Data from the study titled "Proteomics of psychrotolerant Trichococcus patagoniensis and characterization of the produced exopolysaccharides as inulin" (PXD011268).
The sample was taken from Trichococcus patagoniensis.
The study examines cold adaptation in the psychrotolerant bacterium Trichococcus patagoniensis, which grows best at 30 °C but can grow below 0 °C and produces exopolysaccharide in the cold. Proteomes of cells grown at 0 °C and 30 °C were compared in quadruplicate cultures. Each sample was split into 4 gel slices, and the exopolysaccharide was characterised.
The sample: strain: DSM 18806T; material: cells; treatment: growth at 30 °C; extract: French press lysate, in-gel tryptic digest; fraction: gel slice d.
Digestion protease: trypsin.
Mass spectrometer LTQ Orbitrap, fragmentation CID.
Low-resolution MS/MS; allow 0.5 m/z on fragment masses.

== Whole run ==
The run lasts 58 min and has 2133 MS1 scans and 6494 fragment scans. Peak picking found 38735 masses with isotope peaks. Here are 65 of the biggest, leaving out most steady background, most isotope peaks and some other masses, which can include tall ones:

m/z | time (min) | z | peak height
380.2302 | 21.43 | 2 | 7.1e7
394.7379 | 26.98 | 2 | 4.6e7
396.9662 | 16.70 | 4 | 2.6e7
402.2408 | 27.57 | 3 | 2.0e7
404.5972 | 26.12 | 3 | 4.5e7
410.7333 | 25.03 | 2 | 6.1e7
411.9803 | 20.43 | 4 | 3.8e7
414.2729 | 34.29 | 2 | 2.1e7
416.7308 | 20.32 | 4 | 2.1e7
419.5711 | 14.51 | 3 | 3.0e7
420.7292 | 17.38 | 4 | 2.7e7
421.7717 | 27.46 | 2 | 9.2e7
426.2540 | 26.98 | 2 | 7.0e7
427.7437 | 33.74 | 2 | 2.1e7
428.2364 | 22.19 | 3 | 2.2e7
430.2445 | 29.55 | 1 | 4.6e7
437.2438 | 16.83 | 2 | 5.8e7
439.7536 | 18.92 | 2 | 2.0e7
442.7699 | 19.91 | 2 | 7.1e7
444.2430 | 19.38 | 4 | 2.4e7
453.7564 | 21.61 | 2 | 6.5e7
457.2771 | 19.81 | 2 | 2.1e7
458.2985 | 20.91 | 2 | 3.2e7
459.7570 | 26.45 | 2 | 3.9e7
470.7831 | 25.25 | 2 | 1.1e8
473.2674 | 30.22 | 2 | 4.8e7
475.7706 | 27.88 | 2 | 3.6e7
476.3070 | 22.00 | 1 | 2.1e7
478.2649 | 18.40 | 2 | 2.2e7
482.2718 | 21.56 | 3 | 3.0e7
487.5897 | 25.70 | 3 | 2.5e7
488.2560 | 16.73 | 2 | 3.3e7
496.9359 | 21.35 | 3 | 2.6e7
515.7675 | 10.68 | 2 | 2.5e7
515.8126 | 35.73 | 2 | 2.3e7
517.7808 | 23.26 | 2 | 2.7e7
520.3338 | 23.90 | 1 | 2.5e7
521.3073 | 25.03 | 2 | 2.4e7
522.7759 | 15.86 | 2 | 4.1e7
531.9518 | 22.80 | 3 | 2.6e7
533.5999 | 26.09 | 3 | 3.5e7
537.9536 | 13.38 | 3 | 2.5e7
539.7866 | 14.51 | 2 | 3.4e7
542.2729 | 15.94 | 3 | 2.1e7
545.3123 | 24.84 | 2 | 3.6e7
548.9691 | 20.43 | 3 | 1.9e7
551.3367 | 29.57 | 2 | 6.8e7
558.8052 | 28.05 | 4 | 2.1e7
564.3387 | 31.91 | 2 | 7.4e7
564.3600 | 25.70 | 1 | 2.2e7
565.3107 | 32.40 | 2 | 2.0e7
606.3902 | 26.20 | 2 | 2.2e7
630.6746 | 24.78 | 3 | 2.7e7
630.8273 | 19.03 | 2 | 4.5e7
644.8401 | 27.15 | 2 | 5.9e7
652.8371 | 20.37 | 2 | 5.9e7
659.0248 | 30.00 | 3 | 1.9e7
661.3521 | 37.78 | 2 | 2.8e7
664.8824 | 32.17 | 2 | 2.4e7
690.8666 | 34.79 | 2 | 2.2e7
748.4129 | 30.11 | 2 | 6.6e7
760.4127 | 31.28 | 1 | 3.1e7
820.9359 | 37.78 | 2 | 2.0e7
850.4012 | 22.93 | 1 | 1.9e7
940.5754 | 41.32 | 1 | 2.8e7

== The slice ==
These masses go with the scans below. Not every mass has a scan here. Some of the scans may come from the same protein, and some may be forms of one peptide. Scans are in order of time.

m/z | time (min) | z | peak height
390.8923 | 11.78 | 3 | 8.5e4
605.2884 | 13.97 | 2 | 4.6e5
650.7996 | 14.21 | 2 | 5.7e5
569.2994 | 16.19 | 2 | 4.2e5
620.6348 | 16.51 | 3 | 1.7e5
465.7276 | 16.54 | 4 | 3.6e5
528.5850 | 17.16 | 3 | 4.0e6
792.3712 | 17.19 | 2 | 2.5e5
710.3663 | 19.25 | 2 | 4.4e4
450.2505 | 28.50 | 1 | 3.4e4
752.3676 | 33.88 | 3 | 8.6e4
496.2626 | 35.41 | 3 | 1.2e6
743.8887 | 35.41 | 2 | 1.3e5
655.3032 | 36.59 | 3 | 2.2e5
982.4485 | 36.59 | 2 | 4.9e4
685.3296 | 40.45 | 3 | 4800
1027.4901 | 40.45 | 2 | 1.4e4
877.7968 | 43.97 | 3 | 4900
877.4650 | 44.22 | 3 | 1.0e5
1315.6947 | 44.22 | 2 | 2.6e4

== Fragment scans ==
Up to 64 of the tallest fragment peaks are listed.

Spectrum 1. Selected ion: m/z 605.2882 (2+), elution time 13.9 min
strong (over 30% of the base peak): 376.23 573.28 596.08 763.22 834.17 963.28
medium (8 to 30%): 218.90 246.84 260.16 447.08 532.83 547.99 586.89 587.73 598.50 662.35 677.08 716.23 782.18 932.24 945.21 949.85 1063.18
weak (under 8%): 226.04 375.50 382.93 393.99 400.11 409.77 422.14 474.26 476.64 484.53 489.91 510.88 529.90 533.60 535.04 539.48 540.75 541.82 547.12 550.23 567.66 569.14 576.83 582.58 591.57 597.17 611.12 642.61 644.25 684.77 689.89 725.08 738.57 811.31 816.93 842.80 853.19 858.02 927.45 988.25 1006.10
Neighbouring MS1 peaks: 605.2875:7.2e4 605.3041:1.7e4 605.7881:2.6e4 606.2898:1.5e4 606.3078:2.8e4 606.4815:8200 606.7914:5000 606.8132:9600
Best match: M[+15.9949]VEATEGTDLK
Probability correct: 99%
Other contenders: none in contention
Source protein: Triosephosphate isomerase (tpiA, A0A2T5IN60)
Explained peaks: [(260.16, "y(2)"), (532.83, "y(5)"), (662.35, "y(6)"), (763.22, "y(7)"), (834.17, "y(8)"), (963.28, "y(9)"), (246.84, "b(2)"), (376.23, "b(3)"), (447.08, "b(4)"), (547.99, "b(5)"), (677.08, "b(6)"), (1063.18, "b(10)"), (644.25, "y(6)-H2O"), (945.21, "y(9)-H2O"), (716.23, "b(7)-H2O"), (932.24, "b(9)-H2O"), (218.90, "a(2)"), (596.08, "prec-H2O²⁺")]

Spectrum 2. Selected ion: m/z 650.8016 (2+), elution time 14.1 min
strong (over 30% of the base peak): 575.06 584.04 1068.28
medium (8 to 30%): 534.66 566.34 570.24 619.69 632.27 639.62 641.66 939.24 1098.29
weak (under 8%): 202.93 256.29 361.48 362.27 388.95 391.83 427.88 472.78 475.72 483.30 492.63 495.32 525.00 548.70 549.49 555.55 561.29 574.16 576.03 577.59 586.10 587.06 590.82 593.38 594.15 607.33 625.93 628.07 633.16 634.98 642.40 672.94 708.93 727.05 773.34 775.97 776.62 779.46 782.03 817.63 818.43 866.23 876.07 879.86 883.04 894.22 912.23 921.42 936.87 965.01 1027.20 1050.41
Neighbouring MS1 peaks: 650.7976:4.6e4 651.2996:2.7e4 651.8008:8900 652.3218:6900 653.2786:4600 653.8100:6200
Best match: TTADGKTTYEVD
Probability correct: 99%
Other contenders: none in contention
Source protein: Type IV pilus assembly protein PilA (C8U37_102107, A0A2T5IQA4)
Explained peaks: [(525.00, "y(4)"), (727.05, "y(6)"), (912.23, "y(8)"), (1027.20, "y(9)"), (1098.29, "y(10)"), (202.93, "b(2)"), (388.95, "b(4)"), (574.16, "b(6)"), (939.24, "b(9)"), (1068.28, "b(10)"), (534.66, "b(10)²⁺"), (584.04, "b(11)²⁺"), (894.22, "y(8)-H2O"), (575.06, "b(11)-H2O²⁺"), (641.66, "prec-H2O²⁺")]

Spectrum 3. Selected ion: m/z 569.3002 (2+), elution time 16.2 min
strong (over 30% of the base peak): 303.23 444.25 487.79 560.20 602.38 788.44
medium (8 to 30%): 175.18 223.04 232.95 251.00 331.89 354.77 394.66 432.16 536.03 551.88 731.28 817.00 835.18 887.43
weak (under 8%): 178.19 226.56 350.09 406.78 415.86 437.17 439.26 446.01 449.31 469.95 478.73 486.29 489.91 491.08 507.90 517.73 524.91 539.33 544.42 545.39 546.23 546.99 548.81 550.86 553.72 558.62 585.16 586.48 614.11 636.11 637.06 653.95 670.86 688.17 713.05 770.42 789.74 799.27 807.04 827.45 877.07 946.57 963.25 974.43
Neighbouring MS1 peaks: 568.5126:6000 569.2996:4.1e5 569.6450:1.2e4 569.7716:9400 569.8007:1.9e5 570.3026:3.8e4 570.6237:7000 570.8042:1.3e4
Best match: YSVGEGIEKR
Probability correct: 99%
Other contenders: none in contention
Source protein: Elongation factor Ts (tsf, A0A2T5IK99)
Explained peaks: [(175.18, "y(1)"), (303.23, "y(2)"), (432.16, "y(3)"), (545.39, "y(4)"), (602.38, "y(5)"), (731.28, "y(6)"), (788.44, "y(7)"), (394.66, "y(7)²⁺"), (887.43, "y(8)"), (444.25, "y(8)²⁺"), (974.43, "y(9)"), (487.79, "y(9)²⁺"), (251.00, "b(2)"), (350.09, "b(3)"), (536.03, "b(5)"), (835.18, "b(8)"), (963.25, "b(9)"), (585.16, "y(5)-NH3"), (770.42, "y(7)-H2O"), (232.95, "b(2)-H2O"), (331.89, "b(3)-H2O"), (688.17, "b(7)-H2O"), (223.04, "a(2)"), (560.20, "prec-H2O²⁺"), (546.23, "y(4) isotope")]

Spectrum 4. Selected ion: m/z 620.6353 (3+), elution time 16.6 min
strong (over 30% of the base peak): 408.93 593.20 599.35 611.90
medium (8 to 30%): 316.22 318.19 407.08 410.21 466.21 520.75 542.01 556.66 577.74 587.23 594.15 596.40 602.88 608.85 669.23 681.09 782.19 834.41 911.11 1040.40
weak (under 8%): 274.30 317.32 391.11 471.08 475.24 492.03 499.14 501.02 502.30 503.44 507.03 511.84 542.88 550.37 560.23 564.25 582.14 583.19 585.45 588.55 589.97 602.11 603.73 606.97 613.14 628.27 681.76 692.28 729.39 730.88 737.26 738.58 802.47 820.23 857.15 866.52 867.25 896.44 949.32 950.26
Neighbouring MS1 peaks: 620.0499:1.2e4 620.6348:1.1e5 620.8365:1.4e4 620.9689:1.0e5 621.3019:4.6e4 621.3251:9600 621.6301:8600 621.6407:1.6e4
Best match: KPM[+15.9949]M[+15.9949]TAKEEISNYTGK
Probability correct: 99%
Other contenders: none in contention
Source protein: Aldehyde-alcohol dehydrogenase (C8U37_1337, A0A2T5I843)
Explained peaks: [(582.14, "y(5)"), (669.23, "y(6)"), (782.19, "y(7)"), (911.11, "y(8)"), (1040.40, "y(9)"), (520.75, "y(9)²⁺"), (866.52, "y(15)²⁺"), (692.28, "b(6)"), (949.32, "b(8)"), (475.24, "b(8)²⁺"), (596.40, "b(10)²⁺"), (564.25, "y(5)-H2O"), (466.21, "b(8)-H2O²⁺"), (587.23, "b(10)-H2O²⁺"), (593.20, "a(5)")]

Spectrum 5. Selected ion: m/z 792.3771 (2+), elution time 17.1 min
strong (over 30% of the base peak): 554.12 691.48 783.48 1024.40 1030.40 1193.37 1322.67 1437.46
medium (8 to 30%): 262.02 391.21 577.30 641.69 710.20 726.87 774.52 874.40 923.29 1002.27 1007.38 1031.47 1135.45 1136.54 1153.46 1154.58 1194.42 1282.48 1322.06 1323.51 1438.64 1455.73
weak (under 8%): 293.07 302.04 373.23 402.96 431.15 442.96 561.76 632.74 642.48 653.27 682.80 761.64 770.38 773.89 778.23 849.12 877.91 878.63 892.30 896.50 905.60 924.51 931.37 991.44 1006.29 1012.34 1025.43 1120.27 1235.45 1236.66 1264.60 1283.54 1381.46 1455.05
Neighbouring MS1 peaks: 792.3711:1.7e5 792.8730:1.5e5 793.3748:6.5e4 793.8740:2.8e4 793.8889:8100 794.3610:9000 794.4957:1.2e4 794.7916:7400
Best match: MAVEETGRGVYEDK
Probability correct: 99%
Other contenders: none in contention
Source protein: Aldehyde-alcohol dehydrogenase (C8U37_1337, A0A2T5I843)
Explained peaks: [(262.02, "y(2)"), (391.21, "y(3)"), (554.12, "y(4)"), (653.27, "y(5)"), (710.20, "y(6)"), (923.29, "y(8)"), (1024.40, "y(9)"), (1153.46, "y(10)"), (577.30, "y(10)²⁺"), (1282.48, "y(11)"), (641.69, "y(11)²⁺"), (1381.46, "y(12)"), (691.48, "y(12)²⁺"), (726.87, "y(13)²⁺"), (302.04, "b(3)"), (431.15, "b(4)"), (874.40, "b(8)"), (931.37, "b(9)"), (1030.40, "b(10)"), (1193.37, "b(11)"), (1322.67, "b(12)"), (1437.46, "b(13)"), (1007.38, "y(9)-NH3"), (1135.45, "y(10)-H2O"), (1264.60, "y(11)-H2O"), (632.74, "y(11)-H2O²⁺"), (1012.34, "b(10)-H2O"), (783.48, "prec-H2O²⁺"), (1025.43, "y(9) isotope"), (1031.47, "b(10) isotope"), (1136.54, "y(10)-H2O isotope"), (1154.58, "y(10) isotope"), (1194.42, "b(11) isotope"), (1283.54, "y(11) isotope"), (1323.51, "b(12) isotope"), (1438.64, "b(13) isotope")]

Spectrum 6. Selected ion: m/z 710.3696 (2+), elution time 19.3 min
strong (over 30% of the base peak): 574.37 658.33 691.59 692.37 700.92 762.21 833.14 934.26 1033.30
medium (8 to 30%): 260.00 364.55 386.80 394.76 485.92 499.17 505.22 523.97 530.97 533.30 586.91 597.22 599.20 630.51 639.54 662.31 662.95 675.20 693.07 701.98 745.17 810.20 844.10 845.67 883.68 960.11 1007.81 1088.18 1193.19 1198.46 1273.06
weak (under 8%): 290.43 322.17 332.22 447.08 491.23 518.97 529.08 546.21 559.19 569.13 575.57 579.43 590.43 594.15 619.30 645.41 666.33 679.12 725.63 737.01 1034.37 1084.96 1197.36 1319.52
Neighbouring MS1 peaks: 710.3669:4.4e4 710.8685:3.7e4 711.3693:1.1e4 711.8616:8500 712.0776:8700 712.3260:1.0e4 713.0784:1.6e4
Best match: LLC[+57.0215]VTASTNQNAK
Probability correct: 99%
Other contenders: none in contention
Source protein: Nuclease SbcCD subunit C (C8U37_1232, A0A2T5IBM3)
Explained peaks: [(332.22, "y(3)"), (574.37, "y(5)"), (675.20, "y(6)"), (762.21, "y(7)"), (833.14, "y(8)"), (934.26, "y(9)"), (1033.30, "y(10)"), (1193.19, "y(11)"), (597.22, "y(11)²⁺"), (386.80, "b(3)"), (485.92, "b(4)"), (586.91, "b(5)"), (658.33, "b(6)"), (745.17, "b(7)"), (960.11, "b(9)"), (1088.18, "b(10)"), (569.13, "b(5)-H2O"), (559.19, "a(5)"), (700.92, "prec-H2O²⁺"), (575.57, "y(5) isotope"), (1034.37, "y(10) isotope")]

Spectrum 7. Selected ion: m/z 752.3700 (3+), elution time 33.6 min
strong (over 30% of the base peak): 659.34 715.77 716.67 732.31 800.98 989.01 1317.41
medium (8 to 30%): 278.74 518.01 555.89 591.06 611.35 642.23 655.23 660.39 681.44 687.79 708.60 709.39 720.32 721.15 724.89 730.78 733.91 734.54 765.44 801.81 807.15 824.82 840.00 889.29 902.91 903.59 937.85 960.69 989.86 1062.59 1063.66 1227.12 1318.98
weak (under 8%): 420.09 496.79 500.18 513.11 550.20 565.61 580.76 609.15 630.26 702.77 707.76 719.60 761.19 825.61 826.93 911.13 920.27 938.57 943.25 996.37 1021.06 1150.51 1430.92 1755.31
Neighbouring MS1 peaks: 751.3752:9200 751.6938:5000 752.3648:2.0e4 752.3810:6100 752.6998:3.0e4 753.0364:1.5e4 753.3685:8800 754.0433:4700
Best match: MM[+15.9949]GDGFAVIPADGNIYSPAKGK
Probability correct: 70%
Other contenders: M[+15.9949]MGDGFAVIPADGNIYSPAKGK (confidence 20%)
The peaks do not settle the modification site.
Source protein: PTS system glucose-specific IIA component (C8U37_105127, A0A2T5IN44)
Explained peaks for the first candidate: [(500.18, "y(5)"), (518.01, "y(10)²⁺"), (1317.41, "y(13)"), (659.34, "y(13)²⁺"), (1430.92, "y(14)"), (715.77, "y(14)²⁺"), (765.44, "y(15)²⁺"), (800.98, "y(16)²⁺"), (902.91, "y(18)²⁺"), (960.69, "y(19)²⁺"), (989.01, "y(20)²⁺"), (1062.59, "y(21)²⁺"), (655.23, "b(6)"), (938.57, "b(9)"), (732.31, "y(7)-H2O"), (920.27, "b(9)-H2O"), (687.79, "b(14)-H2O²⁺")]

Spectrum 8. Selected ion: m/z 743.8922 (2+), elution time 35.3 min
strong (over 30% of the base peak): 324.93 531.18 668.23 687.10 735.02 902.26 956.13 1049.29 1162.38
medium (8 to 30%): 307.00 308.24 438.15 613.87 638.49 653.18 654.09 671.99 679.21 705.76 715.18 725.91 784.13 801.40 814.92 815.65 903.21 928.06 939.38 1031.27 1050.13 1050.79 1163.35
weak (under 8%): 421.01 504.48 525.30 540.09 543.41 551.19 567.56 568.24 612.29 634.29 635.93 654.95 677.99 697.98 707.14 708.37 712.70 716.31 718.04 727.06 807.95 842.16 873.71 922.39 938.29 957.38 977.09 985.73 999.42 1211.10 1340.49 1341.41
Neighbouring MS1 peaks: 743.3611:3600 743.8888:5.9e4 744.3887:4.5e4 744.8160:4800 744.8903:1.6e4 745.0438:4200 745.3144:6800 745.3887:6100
Best match: NPIIFSFHPSAEK
Probability correct: 99%
Other contenders: none in contention
Source protein: Aldehyde-alcohol dehydrogenase (C8U37_1337, A0A2T5I843)
Explained peaks: [(531.18, "y(5)"), (668.23, "y(6)"), (902.26, "y(8)"), (1049.29, "y(9)"), (525.30, "y(9)²⁺"), (1162.38, "y(10)"), (638.49, "y(11)²⁺"), (687.10, "y(12)²⁺"), (324.93, "b(3)"), (438.15, "b(4)"), (671.99, "b(6)"), (956.13, "b(8)"), (1340.49, "b(12)"), (1031.27, "y(9)-H2O"), (307.00, "b(3)-H2O"), (421.01, "b(4)-NH3"), (568.24, "b(5)-NH3"), (654.09, "b(6)-H2O"), (801.40, "b(7)-H2O"), (938.29, "b(8)-H2O"), (939.38, "b(8)-NH3"), (735.02, "prec-H2O²⁺"), (654.95, "b(6)-H2O isotope"), (903.21, "y(8) isotope"), (1050.13, "y(9) isotope"), (1163.35, "y(10) isotope"), (1341.41, "b(12) isotope")]

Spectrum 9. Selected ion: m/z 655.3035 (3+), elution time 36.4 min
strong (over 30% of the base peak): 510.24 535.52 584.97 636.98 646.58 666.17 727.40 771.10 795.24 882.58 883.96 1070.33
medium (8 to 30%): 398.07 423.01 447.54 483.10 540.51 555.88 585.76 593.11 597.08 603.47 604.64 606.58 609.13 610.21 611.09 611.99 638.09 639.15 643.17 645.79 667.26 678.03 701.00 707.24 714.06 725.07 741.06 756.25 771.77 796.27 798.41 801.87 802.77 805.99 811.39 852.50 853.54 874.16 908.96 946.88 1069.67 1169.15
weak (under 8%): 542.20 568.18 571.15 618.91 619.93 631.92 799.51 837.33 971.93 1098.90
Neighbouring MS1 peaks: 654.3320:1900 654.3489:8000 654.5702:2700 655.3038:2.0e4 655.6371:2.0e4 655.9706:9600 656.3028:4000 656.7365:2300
Best match: AGAPADC[+57.0215]IQWVEGVSM[+15.9949]EK
Probability correct: 99%
Other contenders: none in contention
Source protein: Aldehyde-alcohol dehydrogenase (C8U37_1337, A0A2T5I843)
Explained peaks: [(423.01, "y(3)"), (510.24, "y(4)"), (609.13, "y(5)"), (666.17, "y(6)"), (795.24, "y(7)"), (398.07, "y(7)²⁺"), (447.54, "y(8)²⁺"), (604.64, "y(10)²⁺"), (882.58, "y(15)²⁺"), (946.88, "y(17)²⁺"), (483.10, "b(6)"), (643.17, "b(7)"), (756.25, "b(8)"), (1070.33, "b(10)"), (535.52, "b(10)²⁺"), (584.97, "b(11)²⁺"), (771.10, "b(15)²⁺"), (667.26, "y(6) isotope"), (796.27, "y(7) isotope")]

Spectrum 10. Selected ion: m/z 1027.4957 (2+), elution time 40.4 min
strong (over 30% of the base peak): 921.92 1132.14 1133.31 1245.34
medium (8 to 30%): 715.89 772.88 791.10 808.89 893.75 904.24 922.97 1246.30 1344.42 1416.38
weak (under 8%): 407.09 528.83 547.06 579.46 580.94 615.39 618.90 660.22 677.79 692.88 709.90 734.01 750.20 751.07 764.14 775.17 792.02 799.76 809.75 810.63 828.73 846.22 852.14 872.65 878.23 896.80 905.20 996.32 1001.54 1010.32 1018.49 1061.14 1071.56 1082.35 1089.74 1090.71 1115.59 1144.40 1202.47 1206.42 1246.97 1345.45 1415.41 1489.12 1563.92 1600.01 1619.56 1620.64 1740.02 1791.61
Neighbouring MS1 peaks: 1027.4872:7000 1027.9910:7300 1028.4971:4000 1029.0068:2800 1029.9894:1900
Best match: MMGDGFAVIPADGNIYSPAK
Probability correct: 90%
Other contenders: none in contention
Source protein: PTS system glucose-specific IIA component (C8U37_105127, A0A2T5IN44)
Explained peaks: [(1132.14, "y(11)"), (1245.34, "y(12)"), (1344.42, "y(13)"), (1415.41, "y(14)"), (1619.56, "y(16)"), (1791.61, "y(18)"), (709.90, "b(7)"), (808.89, "b(8)"), (547.06, "y(5)-H2O"), (660.22, "y(6)-H2O"), (775.17, "y(7)-NH3"), (772.88, "y(15)-H2O²⁺"), (791.10, "b(8)-H2O"), (904.24, "b(9)-H2O"), (809.75, "b(8) isotope"), (905.20, "b(9)-H2O isotope"), (1133.31, "y(11) isotope"), (1246.30, "y(12) isotope"), (1345.45, "y(13) isotope"), (1620.64, "y(16) isotope")]

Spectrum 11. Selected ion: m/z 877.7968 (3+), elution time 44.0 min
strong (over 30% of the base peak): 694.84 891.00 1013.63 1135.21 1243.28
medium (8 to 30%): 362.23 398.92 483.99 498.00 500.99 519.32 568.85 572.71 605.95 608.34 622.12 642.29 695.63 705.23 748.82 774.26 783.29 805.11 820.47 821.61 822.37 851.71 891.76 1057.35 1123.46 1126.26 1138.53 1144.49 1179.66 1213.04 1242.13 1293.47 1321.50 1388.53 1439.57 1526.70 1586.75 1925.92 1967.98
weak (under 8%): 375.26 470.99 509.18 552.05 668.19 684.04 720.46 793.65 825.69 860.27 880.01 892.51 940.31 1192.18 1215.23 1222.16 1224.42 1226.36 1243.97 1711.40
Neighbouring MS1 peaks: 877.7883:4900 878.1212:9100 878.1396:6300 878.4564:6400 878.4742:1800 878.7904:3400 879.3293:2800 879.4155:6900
Best match: EILYSPAN[+0.9840]GVVVPVSDVADPVFSQK
Probability correct: 90%
Other contenders: none in contention
Source protein: PTS system glucose-specific IIA component (C8U37_105127, A0A2T5IN44)
Explained peaks: [(362.23, "y(3)"), (509.18, "y(4)"), (608.34, "y(5)"), (705.23, "y(6)"), (820.47, "y(7)"), (891.00, "y(8)"), (1388.53, "y(13)"), (694.84, "y(13)²⁺"), (1586.75, "y(15)"), (793.65, "y(15)²⁺"), (1013.63, "y(20)²⁺"), (1057.35, "y(21)²⁺"), (1138.53, "y(22)²⁺"), (519.32, "b(4)"), (605.95, "b(5)"), (774.26, "b(7)"), (1144.49, "b(11)"), (572.71, "b(11)²⁺"), (622.12, "b(12)²⁺"), (1439.57, "b(14)"), (720.46, "b(14)²⁺"), (1526.70, "b(15)"), (1135.21, "b(22)²⁺"), (1243.28, "b(24)²⁺"), (1226.36, "b(12)-NH3"), (821.61, "y(7) isotope")]

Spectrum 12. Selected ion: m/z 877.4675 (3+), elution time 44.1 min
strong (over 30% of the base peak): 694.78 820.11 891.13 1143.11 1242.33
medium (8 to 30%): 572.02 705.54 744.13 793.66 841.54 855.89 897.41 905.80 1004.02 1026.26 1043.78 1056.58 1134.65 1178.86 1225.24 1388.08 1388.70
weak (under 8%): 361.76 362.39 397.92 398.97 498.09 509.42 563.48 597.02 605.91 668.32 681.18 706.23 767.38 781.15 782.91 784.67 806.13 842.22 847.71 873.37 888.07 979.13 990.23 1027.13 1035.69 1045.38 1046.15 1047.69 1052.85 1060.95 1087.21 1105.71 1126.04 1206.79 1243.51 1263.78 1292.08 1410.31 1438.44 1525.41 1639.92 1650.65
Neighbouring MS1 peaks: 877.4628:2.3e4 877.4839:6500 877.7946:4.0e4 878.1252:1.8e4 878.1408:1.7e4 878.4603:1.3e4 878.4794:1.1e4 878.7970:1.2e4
Against scan 11, this peptide measures about 0.99 Da lighter. Shared peaks include scan 11's b(5), y(3), y(7), y(8), y(13), y(13)²⁺ and y(15)²⁺.
Best match: EILYSPANGVVVPVSDVADPVFSQK
Probability correct: 99%
Other contenders: none in contention
Source protein: PTS system glucose-specific IIA component (C8U37_105127, A0A2T5IN44)
Explained peaks: [(361.76, "y(3)"), (820.11, "y(7)"), (891.13, "y(8)"), (990.23, "y(9)"), (1388.70, "y(13)"), (694.78, "y(13)²⁺"), (744.13, "y(14)²⁺"), (793.66, "y(15)²⁺"), (1056.58, "y(21)²⁺"), (605.91, "b(5)"), (888.07, "b(8)"), (1143.11, "b(11)"), (572.02, "b(11)²⁺"), (1438.44, "b(14)"), (1525.41, "b(15)"), (905.80, "b(18)²⁺"), (1134.65, "b(22)²⁺"), (1178.86, "b(23)²⁺"), (1087.21, "y(10)-H2O"), (784.67, "y(15)-H2O²⁺"), (1004.02, "y(20)-H2O²⁺"), (1026.26, "b(10)-H2O"), (897.41, "b(18)-NH3²⁺ or b(18)-H2O²⁺"), (1242.33, "b(12) or b(24)²⁺"), (1027.13, "b(10)-H2O isotope")]

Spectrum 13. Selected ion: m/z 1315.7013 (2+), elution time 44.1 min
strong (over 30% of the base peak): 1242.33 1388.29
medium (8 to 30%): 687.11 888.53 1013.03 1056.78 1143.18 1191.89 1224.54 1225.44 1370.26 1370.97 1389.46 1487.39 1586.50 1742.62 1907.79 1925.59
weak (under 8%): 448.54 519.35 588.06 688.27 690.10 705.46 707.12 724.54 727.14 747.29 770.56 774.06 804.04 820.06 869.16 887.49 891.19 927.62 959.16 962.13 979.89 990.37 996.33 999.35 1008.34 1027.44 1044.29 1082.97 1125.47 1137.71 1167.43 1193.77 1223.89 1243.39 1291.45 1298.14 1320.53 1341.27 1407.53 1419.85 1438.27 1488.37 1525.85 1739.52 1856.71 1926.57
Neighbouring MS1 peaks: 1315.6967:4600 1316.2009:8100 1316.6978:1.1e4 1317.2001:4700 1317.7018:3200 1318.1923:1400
The same neutral mass as scan 12, at another charge and at about the same time. Shared peaks include scan 12's b(11), y(7), y(8), y(9), y(13) and y(21)²⁺.
Best match: EILYSPANGVVVPVSDVADPVFSQK
Probability correct: 99%
Other contenders: none in contention
Source protein: PTS system glucose-specific IIA component (C8U37_105127, A0A2T5IN44)
Explained peaks: [(820.06, "y(7)"), (891.19, "y(8)"), (990.37, "y(9)"), (1291.45, "y(12)"), (1388.29, "y(13)"), (1487.39, "y(14)"), (1586.50, "y(15)"), (1742.62, "y(17)"), (1856.71, "y(18)"), (1013.03, "y(20)²⁺"), (1056.78, "y(21)²⁺"), (1137.71, "y(22)²⁺"), (774.06, "b(7)"), (1044.29, "b(10)"), (1143.18, "b(11)"), (1242.33, "b(12)"), (1739.52, "b(17)"), (1925.59, "b(19)"), (687.11, "y(6)-H2O"), (1370.26, "y(13)-H2O"), (588.06, "b(5)-H2O"), (1125.47, "b(11)-H2O"), (1224.54, "b(12)-H2O"), (1225.44, "b(12)-NH3"), (1907.79, "b(19)-H2O"), (688.27, "y(6)-H2O isotope"), (1243.39, "b(12) isotope"), (1389.46, "y(13) isotope"), (1488.37, "y(14) isotope"), (1926.57, "b(19) isotope")]

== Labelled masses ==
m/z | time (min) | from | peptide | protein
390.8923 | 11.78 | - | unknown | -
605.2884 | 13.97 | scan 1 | M[+15.9949]VEATEGTDLK | tpiA
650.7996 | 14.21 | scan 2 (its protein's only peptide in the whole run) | TTADGKTTYEVD | Type IV pilus assembly protein PilA (A0A2T5IQA4) (rests on one peptide)
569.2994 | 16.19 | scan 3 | YSVGEGIEKR | tsf
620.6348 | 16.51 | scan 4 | KPM[+15.9949]M[+15.9949]TAKEEISNYTGK | Aldehyde-alcohol dehydrogenase (A0A2T5I843)
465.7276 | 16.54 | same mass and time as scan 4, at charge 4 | KPM[+15.9949]M[+15.9949]TAKEEISNYTGK | Aldehyde-alcohol dehydrogenase (A0A2T5I843)
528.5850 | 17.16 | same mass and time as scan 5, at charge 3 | MAVEETGRGVYEDK | Aldehyde-alcohol dehydrogenase (A0A2T5I843)
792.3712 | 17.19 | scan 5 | MAVEETGRGVYEDK | Aldehyde-alcohol dehydrogenase (A0A2T5I843)
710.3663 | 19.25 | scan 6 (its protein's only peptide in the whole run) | LLC[+57.0215]VTASTNQNAK | Nuclease SbcCD subunit C (A0A2T5IBM3) (rests on one peptide)
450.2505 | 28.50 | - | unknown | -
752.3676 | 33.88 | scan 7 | MM[+15.9949]GDGFAVIPADGNIYSPAKGK (site uncertain) | PTS system glucose-specific IIA component (A0A2T5IN44)
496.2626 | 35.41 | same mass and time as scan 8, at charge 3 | NPIIFSFHPSAEK | Aldehyde-alcohol dehydrogenase (A0A2T5I843)
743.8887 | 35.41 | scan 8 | NPIIFSFHPSAEK | Aldehyde-alcohol dehydrogenase (A0A2T5I843)
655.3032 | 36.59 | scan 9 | AGAPADC[+57.0215]IQWVEGVSM[+15.9949]EK | Aldehyde-alcohol dehydrogenase (A0A2T5I843)
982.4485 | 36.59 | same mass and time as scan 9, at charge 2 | AGAPADC[+57.0215]IQWVEGVSM[+15.9949]EK | Aldehyde-alcohol dehydrogenase (A0A2T5I843)
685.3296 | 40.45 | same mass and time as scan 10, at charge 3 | MMGDGFAVIPADGNIYSPAK | PTS system glucose-specific IIA component (A0A2T5IN44)
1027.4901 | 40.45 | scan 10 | MMGDGFAVIPADGNIYSPAK | PTS system glucose-specific IIA component (A0A2T5IN44)
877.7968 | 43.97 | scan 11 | EILYSPAN[+0.9840]GVVVPVSDVADPVFSQK | PTS system glucose-specific IIA component (A0A2T5IN44)
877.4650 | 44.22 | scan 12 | EILYSPANGVVVPVSDVADPVFSQK | PTS system glucose-specific IIA component (A0A2T5IN44)
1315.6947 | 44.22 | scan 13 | EILYSPANGVVVPVSDVADPVFSQK | PTS system glucose-specific IIA component (A0A2T5IN44)

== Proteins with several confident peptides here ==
- Scans 4, 5, 8 and 9: 4 peptides of Aldehyde-alcohol dehydrogenase (C8U37_1337, A0A2T5I843). These scans cover residues 12-27, 64-77, 144-156 and 172-189 of its 867 residues.
- Scans 7, 10, 11, 12 and 13: 3 peptides of PTS system glucose-specific IIA component (C8U37_105127, A0A2T5IN44). These scans cover residues 19-65 of its 169 residues.